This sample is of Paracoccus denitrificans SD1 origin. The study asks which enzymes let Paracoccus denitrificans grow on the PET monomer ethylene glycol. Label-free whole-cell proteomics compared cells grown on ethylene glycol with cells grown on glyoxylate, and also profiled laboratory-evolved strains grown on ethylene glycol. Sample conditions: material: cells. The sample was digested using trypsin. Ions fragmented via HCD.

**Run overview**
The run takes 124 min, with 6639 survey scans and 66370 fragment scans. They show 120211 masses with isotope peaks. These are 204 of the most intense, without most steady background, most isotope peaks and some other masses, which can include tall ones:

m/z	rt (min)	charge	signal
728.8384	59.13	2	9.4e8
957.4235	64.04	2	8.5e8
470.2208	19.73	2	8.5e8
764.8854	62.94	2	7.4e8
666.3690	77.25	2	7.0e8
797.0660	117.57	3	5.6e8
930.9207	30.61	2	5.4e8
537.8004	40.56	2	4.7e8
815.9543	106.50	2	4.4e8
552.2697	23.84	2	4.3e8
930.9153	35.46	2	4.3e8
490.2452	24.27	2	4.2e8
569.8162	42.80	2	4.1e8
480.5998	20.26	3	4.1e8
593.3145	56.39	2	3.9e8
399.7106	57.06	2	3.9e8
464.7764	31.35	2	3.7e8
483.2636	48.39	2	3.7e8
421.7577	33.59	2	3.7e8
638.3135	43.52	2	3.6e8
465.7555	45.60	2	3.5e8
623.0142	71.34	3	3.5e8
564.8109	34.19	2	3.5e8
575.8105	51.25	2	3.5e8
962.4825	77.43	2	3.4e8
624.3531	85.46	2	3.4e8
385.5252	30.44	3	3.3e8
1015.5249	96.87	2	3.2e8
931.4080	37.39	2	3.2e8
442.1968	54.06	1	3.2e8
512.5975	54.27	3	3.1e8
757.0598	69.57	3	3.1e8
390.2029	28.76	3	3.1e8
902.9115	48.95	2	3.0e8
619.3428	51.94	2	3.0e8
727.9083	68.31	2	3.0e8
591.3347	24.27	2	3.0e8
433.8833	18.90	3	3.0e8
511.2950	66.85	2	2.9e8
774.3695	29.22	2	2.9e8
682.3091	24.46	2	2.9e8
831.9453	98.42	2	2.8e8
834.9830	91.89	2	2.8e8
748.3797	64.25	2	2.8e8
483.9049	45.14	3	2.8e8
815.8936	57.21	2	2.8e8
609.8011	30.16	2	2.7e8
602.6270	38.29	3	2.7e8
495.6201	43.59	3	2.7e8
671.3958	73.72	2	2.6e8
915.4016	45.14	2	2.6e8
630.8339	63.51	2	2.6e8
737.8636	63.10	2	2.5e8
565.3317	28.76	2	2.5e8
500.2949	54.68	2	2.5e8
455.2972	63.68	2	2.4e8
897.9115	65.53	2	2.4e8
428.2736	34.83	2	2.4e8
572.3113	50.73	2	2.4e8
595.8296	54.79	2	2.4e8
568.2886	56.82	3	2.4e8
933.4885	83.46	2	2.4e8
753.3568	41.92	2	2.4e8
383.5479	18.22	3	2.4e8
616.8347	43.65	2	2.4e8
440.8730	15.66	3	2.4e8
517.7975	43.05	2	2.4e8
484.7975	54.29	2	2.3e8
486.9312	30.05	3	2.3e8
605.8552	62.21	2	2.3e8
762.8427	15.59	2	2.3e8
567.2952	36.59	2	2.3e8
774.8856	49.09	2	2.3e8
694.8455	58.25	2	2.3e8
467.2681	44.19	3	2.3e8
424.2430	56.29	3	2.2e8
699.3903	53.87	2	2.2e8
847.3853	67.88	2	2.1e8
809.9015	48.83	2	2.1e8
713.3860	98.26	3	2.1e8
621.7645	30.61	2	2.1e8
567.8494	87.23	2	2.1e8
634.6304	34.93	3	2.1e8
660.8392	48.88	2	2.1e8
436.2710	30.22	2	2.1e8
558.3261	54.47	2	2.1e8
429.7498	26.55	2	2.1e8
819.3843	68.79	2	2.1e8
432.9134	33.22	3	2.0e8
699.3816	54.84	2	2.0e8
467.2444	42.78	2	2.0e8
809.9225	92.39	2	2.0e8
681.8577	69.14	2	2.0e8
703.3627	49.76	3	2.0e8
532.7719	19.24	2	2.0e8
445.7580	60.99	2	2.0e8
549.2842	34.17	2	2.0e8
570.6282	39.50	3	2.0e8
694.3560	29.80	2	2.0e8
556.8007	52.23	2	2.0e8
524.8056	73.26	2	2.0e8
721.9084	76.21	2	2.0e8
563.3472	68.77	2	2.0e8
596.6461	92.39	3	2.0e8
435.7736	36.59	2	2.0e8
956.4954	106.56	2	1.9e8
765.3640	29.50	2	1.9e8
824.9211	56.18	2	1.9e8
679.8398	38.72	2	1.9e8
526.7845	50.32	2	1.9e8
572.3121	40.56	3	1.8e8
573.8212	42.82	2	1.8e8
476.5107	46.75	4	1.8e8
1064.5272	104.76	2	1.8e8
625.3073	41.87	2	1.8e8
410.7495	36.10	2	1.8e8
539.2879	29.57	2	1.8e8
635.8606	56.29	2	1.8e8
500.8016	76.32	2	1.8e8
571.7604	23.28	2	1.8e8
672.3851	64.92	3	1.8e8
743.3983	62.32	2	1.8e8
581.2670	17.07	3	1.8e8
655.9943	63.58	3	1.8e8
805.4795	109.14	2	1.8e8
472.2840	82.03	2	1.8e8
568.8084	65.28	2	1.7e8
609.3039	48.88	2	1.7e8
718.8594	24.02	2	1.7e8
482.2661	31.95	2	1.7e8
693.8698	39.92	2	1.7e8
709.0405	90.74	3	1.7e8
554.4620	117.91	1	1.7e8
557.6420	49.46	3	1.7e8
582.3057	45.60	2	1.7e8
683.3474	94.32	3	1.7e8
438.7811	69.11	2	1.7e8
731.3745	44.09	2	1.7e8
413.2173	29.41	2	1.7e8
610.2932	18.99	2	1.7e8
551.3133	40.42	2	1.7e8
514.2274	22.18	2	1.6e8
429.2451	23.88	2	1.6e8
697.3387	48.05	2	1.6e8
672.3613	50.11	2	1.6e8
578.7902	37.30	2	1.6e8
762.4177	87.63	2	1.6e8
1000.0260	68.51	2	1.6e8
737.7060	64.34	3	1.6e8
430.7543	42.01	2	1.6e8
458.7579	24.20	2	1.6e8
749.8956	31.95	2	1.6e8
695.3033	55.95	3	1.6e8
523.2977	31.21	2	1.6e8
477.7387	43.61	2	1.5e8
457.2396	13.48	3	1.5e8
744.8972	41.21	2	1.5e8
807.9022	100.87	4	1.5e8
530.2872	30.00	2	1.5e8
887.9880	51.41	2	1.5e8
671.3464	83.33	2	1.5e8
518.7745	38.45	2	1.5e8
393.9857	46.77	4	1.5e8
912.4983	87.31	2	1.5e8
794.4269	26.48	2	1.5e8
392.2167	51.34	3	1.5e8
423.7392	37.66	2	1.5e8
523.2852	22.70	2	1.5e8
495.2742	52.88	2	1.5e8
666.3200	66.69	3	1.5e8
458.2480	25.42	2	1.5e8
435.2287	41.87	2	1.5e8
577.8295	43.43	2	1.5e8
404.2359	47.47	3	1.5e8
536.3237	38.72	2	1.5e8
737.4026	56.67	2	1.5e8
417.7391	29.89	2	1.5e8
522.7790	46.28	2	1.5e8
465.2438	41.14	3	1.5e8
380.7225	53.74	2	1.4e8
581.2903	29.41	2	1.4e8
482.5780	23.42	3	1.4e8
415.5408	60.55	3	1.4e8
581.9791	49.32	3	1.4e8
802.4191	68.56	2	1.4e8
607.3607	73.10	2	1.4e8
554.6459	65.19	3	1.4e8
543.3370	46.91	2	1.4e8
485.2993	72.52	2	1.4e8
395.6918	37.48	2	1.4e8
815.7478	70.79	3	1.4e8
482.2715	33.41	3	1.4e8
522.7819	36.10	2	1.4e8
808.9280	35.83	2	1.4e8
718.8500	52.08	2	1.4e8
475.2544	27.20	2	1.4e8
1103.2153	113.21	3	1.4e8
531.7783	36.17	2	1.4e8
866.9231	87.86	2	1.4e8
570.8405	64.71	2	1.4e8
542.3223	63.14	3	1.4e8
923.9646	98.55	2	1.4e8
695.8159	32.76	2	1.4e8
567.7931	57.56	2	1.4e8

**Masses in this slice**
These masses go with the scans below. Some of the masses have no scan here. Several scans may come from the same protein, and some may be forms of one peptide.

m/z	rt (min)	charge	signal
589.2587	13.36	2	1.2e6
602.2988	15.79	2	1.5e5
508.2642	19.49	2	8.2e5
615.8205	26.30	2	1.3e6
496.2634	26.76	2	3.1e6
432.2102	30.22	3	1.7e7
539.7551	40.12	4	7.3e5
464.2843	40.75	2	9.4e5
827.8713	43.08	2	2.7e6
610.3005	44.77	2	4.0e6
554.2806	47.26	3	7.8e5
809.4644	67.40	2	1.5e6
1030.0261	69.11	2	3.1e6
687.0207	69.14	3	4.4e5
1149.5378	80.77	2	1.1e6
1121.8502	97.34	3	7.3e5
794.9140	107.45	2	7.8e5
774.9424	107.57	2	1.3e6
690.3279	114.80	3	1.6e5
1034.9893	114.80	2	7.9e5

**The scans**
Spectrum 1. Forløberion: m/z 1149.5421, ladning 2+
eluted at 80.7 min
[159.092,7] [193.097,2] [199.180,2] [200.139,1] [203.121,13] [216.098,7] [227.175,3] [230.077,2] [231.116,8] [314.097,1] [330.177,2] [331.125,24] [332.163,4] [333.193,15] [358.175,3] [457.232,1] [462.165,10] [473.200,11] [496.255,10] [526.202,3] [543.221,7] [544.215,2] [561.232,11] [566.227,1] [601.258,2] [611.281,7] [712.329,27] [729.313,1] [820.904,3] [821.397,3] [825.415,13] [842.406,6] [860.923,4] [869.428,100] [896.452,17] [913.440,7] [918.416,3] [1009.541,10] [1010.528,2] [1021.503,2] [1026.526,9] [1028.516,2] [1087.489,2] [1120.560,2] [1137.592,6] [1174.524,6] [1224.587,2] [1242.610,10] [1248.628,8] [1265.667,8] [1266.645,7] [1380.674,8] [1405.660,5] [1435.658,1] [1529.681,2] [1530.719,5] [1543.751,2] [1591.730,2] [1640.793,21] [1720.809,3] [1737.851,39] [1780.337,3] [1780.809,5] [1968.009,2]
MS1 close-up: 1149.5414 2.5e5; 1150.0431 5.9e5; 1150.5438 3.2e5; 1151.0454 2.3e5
Annotated peaks: 869.428 (y14^2); 1737.851 (y14); 712.329 (y5); 331.125 (int TND); 1640.793 (y13); 896.452 (y7); 333.193 (y2); 825.415 (y6); 203.121 (a2); 473.200 (int DPPY); 561.232 (b5); 1009.541 (y8); 462.165 (int MTND); 496.255 (y3); 1265.667 (y10); 231.116 (b2); 1380.674 (y11); 1248.628 (y10-17); 543.221 (b5-18); 611.281 (y4); 216.098 (int TN); 159.092 (imm. W); 1137.592 (y9); 332.163 (b3); 860.923 (y14-17^2); 1720.809 (y14-17); 820.904 (y13^2); 358.175 (int PPY); 601.258 (int PPYDQ); 1120.560 (y9-17); 1543.751 (y12); 230.077 (int ND); 566.227 (int TDYW)
Putative IDs:
1) VMTNDPPYDQQLAITDYWK, firm
Protein: Penicillin amidase, Cysteine peptidase, MEROPS family C59 (Pden_0911, A1B0H8)

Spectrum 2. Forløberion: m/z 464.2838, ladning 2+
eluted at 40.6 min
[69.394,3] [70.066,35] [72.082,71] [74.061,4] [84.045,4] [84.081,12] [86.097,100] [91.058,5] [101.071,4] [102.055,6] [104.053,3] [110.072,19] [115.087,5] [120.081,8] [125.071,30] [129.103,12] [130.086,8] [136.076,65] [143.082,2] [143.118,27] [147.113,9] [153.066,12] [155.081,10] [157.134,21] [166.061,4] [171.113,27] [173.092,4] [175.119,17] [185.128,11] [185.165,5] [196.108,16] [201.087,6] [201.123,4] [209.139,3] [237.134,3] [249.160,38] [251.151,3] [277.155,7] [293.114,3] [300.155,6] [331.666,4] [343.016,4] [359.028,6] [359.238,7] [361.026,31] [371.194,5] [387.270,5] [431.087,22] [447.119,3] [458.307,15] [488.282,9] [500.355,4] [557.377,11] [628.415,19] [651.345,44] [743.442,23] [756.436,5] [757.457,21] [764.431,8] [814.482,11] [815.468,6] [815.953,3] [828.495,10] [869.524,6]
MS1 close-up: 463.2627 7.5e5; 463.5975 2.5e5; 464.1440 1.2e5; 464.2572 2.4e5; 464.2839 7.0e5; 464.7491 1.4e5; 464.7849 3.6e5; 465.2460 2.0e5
Annotated peaks: 86.097 (imm. L/I); 72.082 (imm. V); 171.113 (b2); 143.118 (a2); 757.457 (y7); 628.415 (y6); 175.119 (y1); 458.307 (y4); 557.377 (y5); 828.495 (y8); 102.055 (imm. E); 300.155 (b3); 371.194 (b4); 84.045 (imm. E-18)
Putative IDs:
1) VAEAVGLIR, firm
Protein: Peptidase M16 domain protein (Pden_2714, A1B5K4)

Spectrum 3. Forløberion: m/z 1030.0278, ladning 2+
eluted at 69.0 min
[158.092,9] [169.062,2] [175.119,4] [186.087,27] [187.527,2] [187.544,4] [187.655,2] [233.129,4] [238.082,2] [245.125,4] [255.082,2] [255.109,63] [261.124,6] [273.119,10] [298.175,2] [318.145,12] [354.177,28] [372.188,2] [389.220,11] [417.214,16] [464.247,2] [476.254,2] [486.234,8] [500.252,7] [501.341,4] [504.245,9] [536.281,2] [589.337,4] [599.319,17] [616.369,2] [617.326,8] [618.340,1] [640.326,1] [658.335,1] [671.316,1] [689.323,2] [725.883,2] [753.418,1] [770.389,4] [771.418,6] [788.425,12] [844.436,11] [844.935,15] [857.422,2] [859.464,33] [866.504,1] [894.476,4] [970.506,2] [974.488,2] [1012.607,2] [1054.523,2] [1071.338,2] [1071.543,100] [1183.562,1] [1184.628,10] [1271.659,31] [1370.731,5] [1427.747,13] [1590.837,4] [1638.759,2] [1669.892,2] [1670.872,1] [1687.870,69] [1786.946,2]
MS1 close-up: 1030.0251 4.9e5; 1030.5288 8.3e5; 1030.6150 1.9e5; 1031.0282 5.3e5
Annotated peaks: 1071.543 (y10); 1687.870 (y16); 255.109 (b3-18); 859.464 (y8); 1271.659 (y12); 354.177 (b4-18); 186.087 (b2); 417.214 (int VPYG); 844.935 (y16^2 isotope); 1427.747 (y14); 318.145 (int PYG); 788.425 (y7); 844.436 (y16^2); 1184.628 (y11); 273.119 (b3); 504.245 (int PYGVS); 158.092 (a2); 617.326 (int PYGVSI); 261.124 (int PY); 1370.731 (y13); 175.119 (y1); 245.125 (a3); 233.129 (int PY-28); 770.389 (b8-18); 536.281 (y10^2); 464.247 (y4); 974.488 (y9); 1786.946 (y17); 169.062 (b2-17); 970.506 (b10-18); 372.188 (b4); 689.323 (b7); 1054.523 (y10-17); 298.175 (int SIP); 857.422 (b9-18); 1183.562 (b12-17); 671.316 (b7-18)
Putative IDs:
1) NASVPYGVSIPDAPNLSTTR, firm
Protein: Penicillin amidase, Cysteine peptidase, MEROPS family C59 (Pden_0911, A1B0H8)

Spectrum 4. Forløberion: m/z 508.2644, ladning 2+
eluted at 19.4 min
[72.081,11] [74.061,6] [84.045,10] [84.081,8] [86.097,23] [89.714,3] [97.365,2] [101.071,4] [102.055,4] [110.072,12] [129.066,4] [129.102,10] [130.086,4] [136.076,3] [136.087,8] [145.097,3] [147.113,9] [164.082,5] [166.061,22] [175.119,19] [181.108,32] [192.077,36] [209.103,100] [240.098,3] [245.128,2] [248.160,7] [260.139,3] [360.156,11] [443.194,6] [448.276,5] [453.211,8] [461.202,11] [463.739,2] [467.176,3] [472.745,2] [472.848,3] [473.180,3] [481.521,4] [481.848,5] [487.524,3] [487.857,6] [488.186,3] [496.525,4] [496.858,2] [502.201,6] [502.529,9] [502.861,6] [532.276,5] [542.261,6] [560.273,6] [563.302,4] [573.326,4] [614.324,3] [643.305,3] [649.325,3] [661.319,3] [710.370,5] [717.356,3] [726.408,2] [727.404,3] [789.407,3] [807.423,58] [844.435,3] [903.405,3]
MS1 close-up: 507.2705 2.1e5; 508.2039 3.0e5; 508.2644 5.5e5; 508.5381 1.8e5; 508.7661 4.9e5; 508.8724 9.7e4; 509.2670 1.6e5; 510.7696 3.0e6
Annotated peaks: 209.103 (b2); 807.423 (y7); 181.108 (a2); 110.072 (imm. H); 461.202 (int PFDT); 360.156 (int PFD); 72.081 (imm. V); 129.102 (y1-18); 147.113 (y1); 84.081 (imm. K-17); 248.160 (y2); 560.273 (int PFDTV); 74.061 (imm. T); 710.370 (y6); 448.276 (y4); 563.302 (y5); 130.086 (y1-17); 661.319 (int PFDTVT); 789.407 (y7-18); 472.745 (y8^2); 245.128 (int PF); 463.739 (y8-18^2)
Putative IDs:
1) AHPFDTVTK, firm
Protein: Penicillin amidase, Cysteine peptidase, MEROPS family C59 (Pden_0911, A1B0H8)

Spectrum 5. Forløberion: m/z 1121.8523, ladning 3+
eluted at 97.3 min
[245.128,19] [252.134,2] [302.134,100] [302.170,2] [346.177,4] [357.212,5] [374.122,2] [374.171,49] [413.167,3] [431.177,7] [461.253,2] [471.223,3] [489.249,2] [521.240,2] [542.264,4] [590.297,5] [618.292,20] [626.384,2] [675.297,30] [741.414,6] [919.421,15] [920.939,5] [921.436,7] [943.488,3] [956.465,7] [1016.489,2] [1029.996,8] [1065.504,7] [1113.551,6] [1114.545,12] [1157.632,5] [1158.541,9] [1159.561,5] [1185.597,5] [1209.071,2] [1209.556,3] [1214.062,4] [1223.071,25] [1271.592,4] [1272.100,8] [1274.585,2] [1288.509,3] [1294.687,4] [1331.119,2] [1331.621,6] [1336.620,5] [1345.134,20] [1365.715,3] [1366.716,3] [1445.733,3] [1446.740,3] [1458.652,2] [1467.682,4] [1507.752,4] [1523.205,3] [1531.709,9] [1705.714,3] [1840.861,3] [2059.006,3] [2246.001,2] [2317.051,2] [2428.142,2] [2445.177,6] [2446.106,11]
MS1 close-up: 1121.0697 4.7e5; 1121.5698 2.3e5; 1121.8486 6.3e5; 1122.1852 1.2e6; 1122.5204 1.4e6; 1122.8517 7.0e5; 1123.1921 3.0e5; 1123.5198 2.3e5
Annotated peaks: 302.134 (y3); 374.171 (int EPF); 675.297 (y6); 1223.071 (b24^2); 1345.134 (b26^2); 618.292 (int PFPFE); 245.128 (int PF); 919.421 (y8); 1158.541 (b23^2); 1531.709 (b29^2); 1029.996 (b20^2); 1272.100 (b25^2 isotope); 956.465 (b19^2); 1065.504 (b21^2); 431.177 (y4); 921.436 (b18^2 isotope); 741.414 (b7); 1157.632 (b11); 1336.620 (b26-17^2); 920.939 (b18^2); 357.212 (b3); 1271.592 (b25^2); 1294.687 (b12); 542.264 (int PFEPA); 1214.062 (b24-18^2); 413.167 (y4-18); 943.488 (b9); 1523.205 (b29-17^2); 1366.716 (b13 isotope); 471.223 (int EPFP); 1365.715 (b13); 1840.861 (b18); 2059.006 (b20); 1458.652 (b28-17^2); 489.249 (int PFPF); 521.240 (int FPFE); 626.384 (b6)
Putative IDs:
1) KLDLGVDMATIHAGESSDAFADAEPFPFEPAD, firm
Protein: Penicillin amidase, Cysteine peptidase, MEROPS family C59 (Pden_0911, A1B0H8)

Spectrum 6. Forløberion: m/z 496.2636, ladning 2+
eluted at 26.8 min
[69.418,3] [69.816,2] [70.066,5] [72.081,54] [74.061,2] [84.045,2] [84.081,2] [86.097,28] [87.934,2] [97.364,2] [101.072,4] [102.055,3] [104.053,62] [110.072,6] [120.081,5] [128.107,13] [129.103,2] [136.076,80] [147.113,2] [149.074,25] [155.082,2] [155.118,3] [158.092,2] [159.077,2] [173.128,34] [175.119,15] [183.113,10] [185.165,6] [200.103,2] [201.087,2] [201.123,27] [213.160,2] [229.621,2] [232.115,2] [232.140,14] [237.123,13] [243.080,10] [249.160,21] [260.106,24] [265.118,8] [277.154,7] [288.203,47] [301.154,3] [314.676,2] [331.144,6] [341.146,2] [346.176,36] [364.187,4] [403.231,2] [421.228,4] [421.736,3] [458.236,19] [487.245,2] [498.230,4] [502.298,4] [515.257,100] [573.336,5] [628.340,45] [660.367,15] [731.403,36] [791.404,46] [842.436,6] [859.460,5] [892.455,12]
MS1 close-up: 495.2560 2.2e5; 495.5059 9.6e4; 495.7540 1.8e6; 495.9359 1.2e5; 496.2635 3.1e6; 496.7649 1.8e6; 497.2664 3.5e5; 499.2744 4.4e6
Annotated peaks: 515.257 (y5); 136.076 (imm. Y); 72.081 (imm. V); 791.404 (y7); 628.340 (y6); 346.176 (b3-18); 173.128 (a2); 86.097 (imm. L/I); 201.123 (b2); 249.160 (int YL-28); 458.236 (y4); 175.119 (y1); 232.140 (y2); 237.123 (int TY-28); 892.455 (y8); 183.113 (b2-18); 265.118 (int TY); 277.154 (int YL); 70.066 (imm. P); 364.187 (b3); 498.230 (y5-17); 102.055 (imm. E); 74.061 (imm. T); 158.092 (y1-17); 155.082 (int GP); 84.045 (imm. E-18); 314.676 (y6^2); 341.146 (int GPEG); 229.621 (y4^2)
Putative IDs:
1) VTYLGPEGR, firm
Protein: Penicillin amidase, Cysteine peptidase, MEROPS family C59 (Pden_0911, A1B0H8)
Looks chimeric with: MQASAVDIR, charge 2, m/z 495.75; its peaks: 260.106 (b2); 288.203 (y2); 331.144 (b3); 403.231 (y3); 502.298 (y4); 573.336 (y5); 660.367 (y6); 731.403 (y7); 859.460 (y8)

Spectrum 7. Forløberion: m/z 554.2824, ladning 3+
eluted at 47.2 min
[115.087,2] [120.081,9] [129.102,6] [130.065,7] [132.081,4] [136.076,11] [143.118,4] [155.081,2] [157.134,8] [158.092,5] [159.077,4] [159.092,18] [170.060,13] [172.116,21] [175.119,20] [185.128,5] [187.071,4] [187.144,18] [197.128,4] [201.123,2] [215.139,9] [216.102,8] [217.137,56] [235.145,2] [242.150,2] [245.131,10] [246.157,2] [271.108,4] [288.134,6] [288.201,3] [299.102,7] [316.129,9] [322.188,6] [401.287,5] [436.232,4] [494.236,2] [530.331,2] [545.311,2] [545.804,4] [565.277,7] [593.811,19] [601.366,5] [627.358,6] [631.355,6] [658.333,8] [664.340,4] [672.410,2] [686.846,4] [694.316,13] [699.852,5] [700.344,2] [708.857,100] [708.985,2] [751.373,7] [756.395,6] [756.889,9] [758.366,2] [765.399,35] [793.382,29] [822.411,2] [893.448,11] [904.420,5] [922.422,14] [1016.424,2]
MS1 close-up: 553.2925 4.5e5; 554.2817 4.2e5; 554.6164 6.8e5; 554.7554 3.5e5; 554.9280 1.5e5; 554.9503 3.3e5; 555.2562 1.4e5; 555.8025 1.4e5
Annotated peaks: 708.857 (y12^2); 217.137 (a2); 765.399 (y13^2); 175.119 (y1); 593.811 (y10^2); 245.131 (b2); 756.889 (y13-17^2); 658.333 (y11^2); 756.395 (y13-18^2); 401.287 (y3); 158.092 (y1-17); 699.852 (y12-18^2); 601.366 (y5); 288.201 (y2); 672.410 (y6); 530.331 (y4); 700.344 (y12-17^2)
Putative IDs:
1) MLTENRDEAAELLR, firm
Protein: Peptidase M16 domain protein (Pden_2714, A1B5K4)
Looks chimeric with: TLAASGIGDFR, charge 2, m/z 554.29; its peaks: 215.139 (b2); 322.188 (y2); 494.236 (y4); 664.340 (y6); 751.373 (y7); 822.411 (y8); 893.448 (y9)

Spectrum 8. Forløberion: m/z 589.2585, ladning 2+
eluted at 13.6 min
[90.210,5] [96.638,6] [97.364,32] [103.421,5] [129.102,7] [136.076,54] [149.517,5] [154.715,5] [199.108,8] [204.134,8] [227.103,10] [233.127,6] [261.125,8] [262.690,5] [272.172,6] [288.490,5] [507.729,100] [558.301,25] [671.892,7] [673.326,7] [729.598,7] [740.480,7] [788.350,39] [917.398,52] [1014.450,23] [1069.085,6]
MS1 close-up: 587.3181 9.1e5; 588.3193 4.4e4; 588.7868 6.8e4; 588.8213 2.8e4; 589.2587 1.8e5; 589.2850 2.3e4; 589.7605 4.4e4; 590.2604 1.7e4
Annotated peaks: 507.729 (y9^2); 136.076 (imm. Y); 917.398 (y8); 788.350 (y7); 558.301 (y5); 1014.450 (y9); 227.103 (int PE); 199.108 (int TP); 261.125 (b2); 673.326 (y6); 233.127 (a2); 272.172 (y2)
Putative IDs:
1) YPEDDGQTPR, firm
Protein: Penicillin amidase, Cysteine peptidase, MEROPS family C59 (Pden_0911, A1B0H8)

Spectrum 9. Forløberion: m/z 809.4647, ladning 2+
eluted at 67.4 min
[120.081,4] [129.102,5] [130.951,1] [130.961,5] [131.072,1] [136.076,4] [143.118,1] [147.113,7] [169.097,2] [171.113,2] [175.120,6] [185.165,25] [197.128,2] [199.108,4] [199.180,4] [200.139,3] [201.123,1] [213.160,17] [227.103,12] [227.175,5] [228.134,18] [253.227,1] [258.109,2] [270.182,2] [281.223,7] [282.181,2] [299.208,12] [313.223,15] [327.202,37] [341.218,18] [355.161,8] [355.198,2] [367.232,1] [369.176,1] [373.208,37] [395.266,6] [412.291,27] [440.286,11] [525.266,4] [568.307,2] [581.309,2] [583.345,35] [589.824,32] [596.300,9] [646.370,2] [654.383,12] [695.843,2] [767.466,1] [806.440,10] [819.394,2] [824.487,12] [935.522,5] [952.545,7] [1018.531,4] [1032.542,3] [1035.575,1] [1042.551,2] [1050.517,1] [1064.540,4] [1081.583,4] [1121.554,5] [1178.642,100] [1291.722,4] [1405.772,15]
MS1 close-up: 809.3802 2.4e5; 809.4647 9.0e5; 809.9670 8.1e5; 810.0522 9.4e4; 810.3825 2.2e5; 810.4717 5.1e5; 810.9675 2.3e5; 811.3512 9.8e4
Annotated peaks: 1178.642 (y11); 373.208 (y3); 327.202 (b4); 583.345 (y5); 589.824 (y11^2); 412.291 (a5); 185.165 (a2); 228.134 (int LGG); 341.218 (int LGGL); 213.160 (b2); 1405.772 (y14); 299.208 (a4); 824.487 (y8); 227.103 (int PE); 654.383 (y6); 440.286 (b5); 596.300 (int PEQGLA); 355.161 (int PEQ); 952.545 (y9); 147.113 (y1); 395.266 (int LAPL); 935.522 (y9-17); 129.102 (y1-18); 525.266 (int PEQGL); 1081.583 (y10); 199.108 (int PE-28); 1291.722 (y12); 646.370 (y12^2); 270.182 (b3); 169.097 (int AP); 282.181 (int LAP); 258.109 (int EQ); 581.309 (y11-17^2); 355.198 (y3-18); 171.113 (int LG); 143.118 (int LG-28); 767.466 (y7); 1035.575 (b11)
Putative IDs:
1) VLGGLPEQGLAPLPEK, firm
Protein: Peptidase M16 domain protein (Pden_2714, A1B5K4)

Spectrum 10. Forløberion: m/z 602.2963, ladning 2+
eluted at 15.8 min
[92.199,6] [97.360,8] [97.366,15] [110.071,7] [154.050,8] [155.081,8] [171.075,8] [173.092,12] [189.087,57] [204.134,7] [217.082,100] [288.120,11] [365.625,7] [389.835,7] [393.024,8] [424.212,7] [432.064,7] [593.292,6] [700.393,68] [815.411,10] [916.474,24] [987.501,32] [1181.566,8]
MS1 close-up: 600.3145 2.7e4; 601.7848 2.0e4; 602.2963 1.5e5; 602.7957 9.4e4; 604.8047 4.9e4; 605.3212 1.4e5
Annotated peaks: 217.082 (b2); 700.393 (y7); 189.087 (a2); 987.501 (y10); 916.474 (y9); 173.092 (int AT); 288.120 (b3); 815.411 (y8); 155.081 (int AT-18); 593.292 (precursor-18^2)
Putative IDs:
1) SEATDPNAIASK, good
Protein: Peptidase M16 domain protein (Pden_2714, A1B5K4)

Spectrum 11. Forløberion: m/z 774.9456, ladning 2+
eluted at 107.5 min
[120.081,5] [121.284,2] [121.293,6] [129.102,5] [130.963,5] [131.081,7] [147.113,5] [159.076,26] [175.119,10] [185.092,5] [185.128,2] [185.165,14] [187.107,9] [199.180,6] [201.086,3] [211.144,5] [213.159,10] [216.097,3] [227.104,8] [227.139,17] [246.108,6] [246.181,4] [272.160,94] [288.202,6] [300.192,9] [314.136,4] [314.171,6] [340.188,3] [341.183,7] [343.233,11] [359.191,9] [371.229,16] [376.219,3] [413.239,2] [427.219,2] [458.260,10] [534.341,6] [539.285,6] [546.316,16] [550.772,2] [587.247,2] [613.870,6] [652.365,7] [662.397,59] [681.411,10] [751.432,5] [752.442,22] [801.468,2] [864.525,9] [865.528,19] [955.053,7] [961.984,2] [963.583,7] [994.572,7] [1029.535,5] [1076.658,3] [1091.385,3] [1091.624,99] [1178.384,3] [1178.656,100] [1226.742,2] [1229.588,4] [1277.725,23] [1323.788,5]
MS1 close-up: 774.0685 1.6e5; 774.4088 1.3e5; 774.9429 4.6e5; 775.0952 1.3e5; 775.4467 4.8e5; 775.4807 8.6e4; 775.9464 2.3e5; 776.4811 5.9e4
Annotated peaks: 1178.656 (y10); 1091.624 (y9); 272.160 (b3); 159.076 (b2); 1277.725 (y11); 752.442 (y6); 865.528 (y7); 546.316 (y9^2); 371.229 (b4); 185.165 (int LV-28); 343.233 (a4); 175.119 (y1); 681.411 (y5); 213.159 (int LV); 458.260 (b5); 300.192 (int LVS); 187.107 (int VS); 227.104 (int PE); 994.572 (y8); 131.081 (a2); 314.171 (int EIA); 534.341 (y4); 288.202 (y2); 120.081 (imm. F); 185.092 (int SP); 314.136 (int SPE); 340.188 (int PEI); 427.219 (int SPEI); 185.128 (int AL)
Putative IDs:
1) SALVSPEIAFFVLR, firm
Protein: GCN5-related N-acetyltransferase (Pden_1796, A1B2Z9)

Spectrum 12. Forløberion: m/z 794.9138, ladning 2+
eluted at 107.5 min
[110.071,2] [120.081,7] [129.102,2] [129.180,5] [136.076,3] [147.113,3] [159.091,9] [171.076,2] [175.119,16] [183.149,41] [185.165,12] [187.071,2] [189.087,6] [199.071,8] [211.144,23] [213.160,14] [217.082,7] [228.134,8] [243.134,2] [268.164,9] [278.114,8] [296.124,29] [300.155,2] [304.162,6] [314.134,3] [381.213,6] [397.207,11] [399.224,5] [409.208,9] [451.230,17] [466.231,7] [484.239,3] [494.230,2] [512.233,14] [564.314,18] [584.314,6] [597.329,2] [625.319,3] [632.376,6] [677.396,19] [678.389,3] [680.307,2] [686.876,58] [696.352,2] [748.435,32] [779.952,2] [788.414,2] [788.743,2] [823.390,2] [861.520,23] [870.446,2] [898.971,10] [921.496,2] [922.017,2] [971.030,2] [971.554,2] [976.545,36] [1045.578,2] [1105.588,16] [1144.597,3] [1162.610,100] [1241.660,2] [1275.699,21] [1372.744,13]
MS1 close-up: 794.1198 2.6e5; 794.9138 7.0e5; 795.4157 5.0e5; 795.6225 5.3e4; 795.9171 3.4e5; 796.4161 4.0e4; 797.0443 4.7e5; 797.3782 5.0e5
Annotated peaks: 1162.610 (y10); 686.876 (y12^2); 183.149 (int PL-28); 976.545 (y8); 748.435 (y6); 296.124 (b3-18); 861.520 (y7); 211.144 (int PL); 1275.699 (y11); 677.396 (y5); 564.314 (y4); 451.230 (y3); 1105.588 (y9); 175.119 (y1); 512.233 (int PLGED); 1372.744 (y12); 397.207 (int PLGE); 409.208 (b4-18); 268.164 (int PLG); 199.071 (b2-18); 466.231 (b5-18); 120.081 (imm. F); 217.082 (b2); 304.162 (y2); 189.087 (a2); 625.319 (int PLGEDL); 484.239 (b5); 314.134 (b3); 1144.597 (y10-18); 823.390 (b8-18); 300.155 (int LGE); 187.071 (int GE)
Putative IDs:
1) ESPLGEDLALLFER, firm
Protein: GCN5-related N-acetyltransferase (Pden_1796, A1B2Z9)

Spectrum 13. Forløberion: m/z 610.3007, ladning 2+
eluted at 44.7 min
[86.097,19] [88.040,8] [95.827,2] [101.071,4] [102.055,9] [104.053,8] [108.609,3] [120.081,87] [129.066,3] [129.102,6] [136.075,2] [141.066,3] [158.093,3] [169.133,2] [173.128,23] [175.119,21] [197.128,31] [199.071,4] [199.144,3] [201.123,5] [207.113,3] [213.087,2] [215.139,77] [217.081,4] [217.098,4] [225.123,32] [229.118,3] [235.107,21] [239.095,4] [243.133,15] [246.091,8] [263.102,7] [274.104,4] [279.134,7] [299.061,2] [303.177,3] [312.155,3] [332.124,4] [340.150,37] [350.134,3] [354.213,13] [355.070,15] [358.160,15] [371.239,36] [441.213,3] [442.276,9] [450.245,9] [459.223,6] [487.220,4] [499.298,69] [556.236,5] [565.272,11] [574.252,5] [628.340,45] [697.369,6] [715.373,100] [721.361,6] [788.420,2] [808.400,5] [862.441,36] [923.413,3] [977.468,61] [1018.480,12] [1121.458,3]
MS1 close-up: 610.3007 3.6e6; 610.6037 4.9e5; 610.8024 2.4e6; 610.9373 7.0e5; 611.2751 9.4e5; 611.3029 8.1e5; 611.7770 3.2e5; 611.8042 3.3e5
Annotated peaks: 715.373 (y7); 120.081 (imm. F); 215.139 (a2); 499.298 (y5); 977.468 (y9); 628.340 (y6); 340.150 (b3-18); 862.441 (y8); 371.239 (y3); 225.123 (b2-18); 197.128 (int PV); 235.107 (int FS); 175.119 (y1); 86.097 (imm. L/I); 243.133 (b2); 358.160 (b3); 354.213 (y3-17); 442.276 (y4); 102.055 (a1); 88.040 (imm. D); 263.102 (int DF); 697.369 (y7-18); 574.252 (b5-18); 201.123 (int LD-28); 487.220 (b4-18); 217.098 (int FS-18); 274.104 (int SEG); 332.124 (int DFS-18); 101.071 (int GA-28); 199.071 (int SE-18); 217.081 (int SE); 229.118 (int LD); 207.113 (int FS-28); 158.093 (y1-17); 129.066 (int GA); 350.134 (int DFS); 169.133 (int PV-28)
Putative IDs:
1) ELDFSEGAPVR, firm
Protein: Penicillin amidase, Cysteine peptidase, MEROPS family C59 (Pden_0911, A1B0H8)
Looks chimeric with: MNIDASSSTDSGVDFGAR, charge 3, m/z 610.60; its peaks: 246.091 (b2); 303.177 (y3); 450.245 (y4); 565.272 (y5); 721.361 (y7)

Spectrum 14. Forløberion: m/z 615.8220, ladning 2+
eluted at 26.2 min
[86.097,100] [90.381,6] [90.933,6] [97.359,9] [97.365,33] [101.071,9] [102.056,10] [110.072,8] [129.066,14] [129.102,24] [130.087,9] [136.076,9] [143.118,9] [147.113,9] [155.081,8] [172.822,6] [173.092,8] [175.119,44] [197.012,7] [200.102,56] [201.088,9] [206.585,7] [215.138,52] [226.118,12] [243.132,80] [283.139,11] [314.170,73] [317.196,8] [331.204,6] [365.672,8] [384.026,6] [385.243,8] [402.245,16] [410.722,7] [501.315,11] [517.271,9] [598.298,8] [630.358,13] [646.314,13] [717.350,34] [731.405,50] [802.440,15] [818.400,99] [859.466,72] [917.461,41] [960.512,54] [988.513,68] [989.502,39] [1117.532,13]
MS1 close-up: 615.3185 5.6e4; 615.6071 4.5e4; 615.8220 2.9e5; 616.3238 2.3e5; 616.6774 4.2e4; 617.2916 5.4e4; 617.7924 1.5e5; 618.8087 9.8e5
Annotated peaks: 86.097 (imm. L/I); 818.400 (y7); 243.132 (b2); 314.170 (b3); 988.513 (y9); 215.138 (a2); 175.119 (y1); 917.461 (y8); 717.350 (y6); 402.245 (y3); 646.314 (y5); 1117.532 (y10); 102.056 (imm. E); 101.071 (imm. Q); 201.088 (int EA); 517.271 (y4); 173.092 (int TA); 155.081 (int TA-18)
Putative IDs:
1) IEAVTAEDVQR, firm
Protein: Peptidase M16 domain protein (Pden_2714, A1B5K4)

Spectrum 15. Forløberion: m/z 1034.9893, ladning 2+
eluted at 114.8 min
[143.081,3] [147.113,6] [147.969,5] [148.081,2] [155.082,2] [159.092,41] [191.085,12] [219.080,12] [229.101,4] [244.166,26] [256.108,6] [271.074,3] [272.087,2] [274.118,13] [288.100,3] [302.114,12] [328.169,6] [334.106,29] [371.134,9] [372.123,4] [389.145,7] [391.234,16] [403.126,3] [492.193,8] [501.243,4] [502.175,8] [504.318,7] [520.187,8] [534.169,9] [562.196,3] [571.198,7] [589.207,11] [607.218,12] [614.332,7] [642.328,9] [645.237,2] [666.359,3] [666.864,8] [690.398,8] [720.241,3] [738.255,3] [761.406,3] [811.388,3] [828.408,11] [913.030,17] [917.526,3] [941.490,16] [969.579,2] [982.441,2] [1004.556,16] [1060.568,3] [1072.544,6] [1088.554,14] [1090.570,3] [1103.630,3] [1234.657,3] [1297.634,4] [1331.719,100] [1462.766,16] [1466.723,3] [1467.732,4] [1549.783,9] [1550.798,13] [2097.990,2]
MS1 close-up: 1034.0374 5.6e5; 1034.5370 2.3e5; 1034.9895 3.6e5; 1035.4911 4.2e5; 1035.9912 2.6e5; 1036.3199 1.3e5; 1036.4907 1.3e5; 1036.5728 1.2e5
Annotated peaks: 1331.719 (y11); 159.092 (imm. W); 334.106 (b3); 244.166 (y2); 1004.556 (y8); 391.234 (y3); 1462.766 (y12); 274.118 (int WS); 1550.798 (y13 isotope); 607.218 (b5); 219.080 (b2); 191.085 (a2); 302.114 (int DW); 589.207 (b5-18); 642.328 (int PMVSNL); 1549.783 (y13); 371.134 (int DWS-18); 690.398 (y5); 492.193 (a4); 520.187 (b4); 502.175 (b4-18); 389.145 (int DWS); 504.318 (y4); 328.169 (int PMV); 256.108 (int WS-18); 147.113 (y1); 501.243 (int SNLW); 229.101 (int MP); 720.241 (b6-18); 738.255 (b6); 666.359 (y11^2); 917.526 (y7); 1103.630 (y9); 1234.657 (y10)
Putative IDs:
1) SMDWSMPMVSNLWLFPK, firm
Protein: Penicillin amidase, Cysteine peptidase, MEROPS family C59 (Pden_0911, A1B0H8)

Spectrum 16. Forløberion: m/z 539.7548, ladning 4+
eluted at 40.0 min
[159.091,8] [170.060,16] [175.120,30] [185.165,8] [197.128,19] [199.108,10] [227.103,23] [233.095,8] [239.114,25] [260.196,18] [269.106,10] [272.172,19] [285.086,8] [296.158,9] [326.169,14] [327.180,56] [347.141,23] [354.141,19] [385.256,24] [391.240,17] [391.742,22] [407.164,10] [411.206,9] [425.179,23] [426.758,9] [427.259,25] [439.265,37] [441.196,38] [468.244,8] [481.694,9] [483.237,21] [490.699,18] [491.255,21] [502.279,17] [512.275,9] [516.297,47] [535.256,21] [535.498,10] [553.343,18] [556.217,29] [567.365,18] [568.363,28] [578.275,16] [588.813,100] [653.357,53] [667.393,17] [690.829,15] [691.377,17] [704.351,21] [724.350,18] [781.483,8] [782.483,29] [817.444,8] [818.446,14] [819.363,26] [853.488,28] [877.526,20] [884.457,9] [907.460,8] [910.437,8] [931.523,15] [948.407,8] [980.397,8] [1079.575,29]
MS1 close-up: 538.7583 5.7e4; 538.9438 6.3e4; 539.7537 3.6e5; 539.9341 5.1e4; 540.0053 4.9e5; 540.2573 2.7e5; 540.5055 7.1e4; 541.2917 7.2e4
Annotated peaks: 588.813 (y10^2); 327.180 (y5^2); 653.357 (y5); 516.297 (y4); 175.120 (y1); 1079.575 (y9); 556.217 (b5); 239.114 (b2); 385.256 (y3); 347.141 (b6^2); 227.103 (int PE); 425.179 (b4); 535.256 (precursor-18^4); 272.172 (y2); 490.699 (b9^2); 535.498 (precursor-17^4); 199.108 (int TP); 407.164 (b4-18); 269.106 (int MH); 481.694 (b9-18^2); 296.158 (int TPP); 980.397 (b9)
Putative IDs:
1) HTADMHADTPPESIHMLPR, firm
Protein: GCN5-related N-acetyltransferase (Pden_1796, A1B2Z9)

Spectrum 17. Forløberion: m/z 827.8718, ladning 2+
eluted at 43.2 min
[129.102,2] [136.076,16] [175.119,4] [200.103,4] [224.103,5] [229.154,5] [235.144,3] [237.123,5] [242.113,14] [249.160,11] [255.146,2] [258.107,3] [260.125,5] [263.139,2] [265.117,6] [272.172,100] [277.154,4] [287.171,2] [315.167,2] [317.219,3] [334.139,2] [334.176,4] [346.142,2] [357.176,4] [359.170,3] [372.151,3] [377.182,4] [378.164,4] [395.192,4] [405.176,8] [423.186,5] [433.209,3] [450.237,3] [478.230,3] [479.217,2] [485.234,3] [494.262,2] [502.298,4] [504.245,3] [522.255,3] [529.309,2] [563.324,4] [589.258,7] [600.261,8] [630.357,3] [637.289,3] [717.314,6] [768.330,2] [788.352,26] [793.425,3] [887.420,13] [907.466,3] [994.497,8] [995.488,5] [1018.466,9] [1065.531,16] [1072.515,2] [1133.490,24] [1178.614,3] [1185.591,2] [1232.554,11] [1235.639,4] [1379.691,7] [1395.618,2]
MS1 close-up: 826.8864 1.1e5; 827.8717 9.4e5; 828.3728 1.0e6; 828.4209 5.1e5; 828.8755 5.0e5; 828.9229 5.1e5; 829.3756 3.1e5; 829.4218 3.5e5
Annotated peaks: 272.172 (y2); 788.352 (y7); 1133.490 (y10); 136.076 (imm. Y); 242.113 (b3-18); 887.420 (y8); 1232.554 (y11); 1018.466 (y9); 405.176 (b4-18); 589.258 (y5); 717.314 (y6); 265.117 (int TY); 237.123 (int TY-28); 423.186 (b4); 260.125 (b3); 378.164 (int YVD); 175.119 (y1); 395.192 (a4); 200.103 (int AQ); 504.245 (b5-18); 235.144 (int YV-28); 637.289 (b6); 522.255 (b5); 768.330 (b7); 1395.618 (y12); 263.139 (int YV); 255.146 (y2-17); 479.217 (int TYVD); 494.262 (a5); 346.142 (int VDM)
Putative IDs:
1) ASTYVDMVAQSDDPR, firm
Protein: Penicillin amidase, Cysteine peptidase, MEROPS family C59 (Pden_0911, A1B0H8)
Looks chimeric with: LYGSGIASNYQGQGLK, charge 2, m/z 828.42; its peaks: 277.154 (b2); 317.219 (y3); 334.176 (b3); 478.230 (b5); 502.298 (y5); 630.357 (y6); 793.425 (y7); 907.466 (y8); 994.497 (y9); 1065.531 (y10); 1178.614 (y11); 1235.639 (y12); 1379.691 (y14)

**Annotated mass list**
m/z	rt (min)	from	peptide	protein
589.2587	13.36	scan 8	YPEDDGQTPR	Penicillin amidase, Cysteine peptidase, MEROPS family C59 (A1B0H8)
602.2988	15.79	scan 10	SEATDPNAIASK	Peptidase M16 domain protein (A1B5K4)
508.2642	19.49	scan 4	AHPFDTVTK	Penicillin amidase, Cysteine peptidase, MEROPS family C59 (A1B0H8)
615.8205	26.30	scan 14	IEAVTAEDVQR	Peptidase M16 domain protein (A1B5K4)
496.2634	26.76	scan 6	VTYLGPEGR	Penicillin amidase, Cysteine peptidase, MEROPS family C59 (A1B0H8)
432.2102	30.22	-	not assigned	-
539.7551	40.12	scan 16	HTADMHADTPPESIHMLPR	GCN5-related N-acetyltransferase (A1B2Z9)
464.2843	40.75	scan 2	VAEAVGLIR	Peptidase M16 domain protein (A1B5K4)
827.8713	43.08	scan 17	ASTYVDMVAQSDDPR	Penicillin amidase, Cysteine peptidase, MEROPS family C59 (A1B0H8)
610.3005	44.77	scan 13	ELDFSEGAPVR	Penicillin amidase, Cysteine peptidase, MEROPS family C59 (A1B0H8)
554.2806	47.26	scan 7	MLTENRDEAAELLR	Peptidase M16 domain protein (A1B5K4)
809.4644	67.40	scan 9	VLGGLPEQGLAPLPEK	Peptidase M16 domain protein (A1B5K4)
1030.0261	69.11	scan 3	NASVPYGVSIPDAPNLSTTR	Penicillin amidase, Cysteine peptidase, MEROPS family C59 (A1B0H8)
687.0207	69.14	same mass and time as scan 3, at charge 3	NASVPYGVSIPDAPNLSTTR	Penicillin amidase, Cysteine peptidase, MEROPS family C59 (A1B0H8)
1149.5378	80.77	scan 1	VMTNDPPYDQQLAITDYWK	Penicillin amidase, Cysteine peptidase, MEROPS family C59 (A1B0H8)
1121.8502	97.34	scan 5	KLDLGVDMATIHAGESSDAFADAEPFPFEPAD	Penicillin amidase, Cysteine peptidase, MEROPS family C59 (A1B0H8)
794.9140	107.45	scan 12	ESPLGEDLALLFER	GCN5-related N-acetyltransferase (A1B2Z9)
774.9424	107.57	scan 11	SALVSPEIAFFVLR	GCN5-related N-acetyltransferase (A1B2Z9)
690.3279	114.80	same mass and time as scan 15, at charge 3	SMDWSMPMVSNLWLFPK	Penicillin amidase, Cysteine peptidase, MEROPS family C59 (A1B0H8)
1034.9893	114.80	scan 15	SMDWSMPMVSNLWLFPK	Penicillin amidase, Cysteine peptidase, MEROPS family C59 (A1B0H8)

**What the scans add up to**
- Scans 1, 3, 4, 5, 6, 8, 13, 15 and 17: 9 peptides of Penicillin amidase, Cysteine peptidase, MEROPS family C59 (Pden_0911, A1B0H8). These scans cover residues 26-34, 40-56, 108-117, 143-151, 194-212, 233-247, 259-278 and 307-349 of its 349 residues.
- Scans 2, 7, 9, 10 and 14: 5 peptides of Peptidase M16 domain protein (Pden_2714, A1B5K4). These scans cover residues 111-124, 150-161, 225-240, 332-340 and 401-411 of its 437 residues.
- Scans 11, 12 and 16: 3 peptides of GCN5-related N-acetyltransferase (Pden_1796, A1B2Z9). These scans cover residues 11-57 of its 160 residues.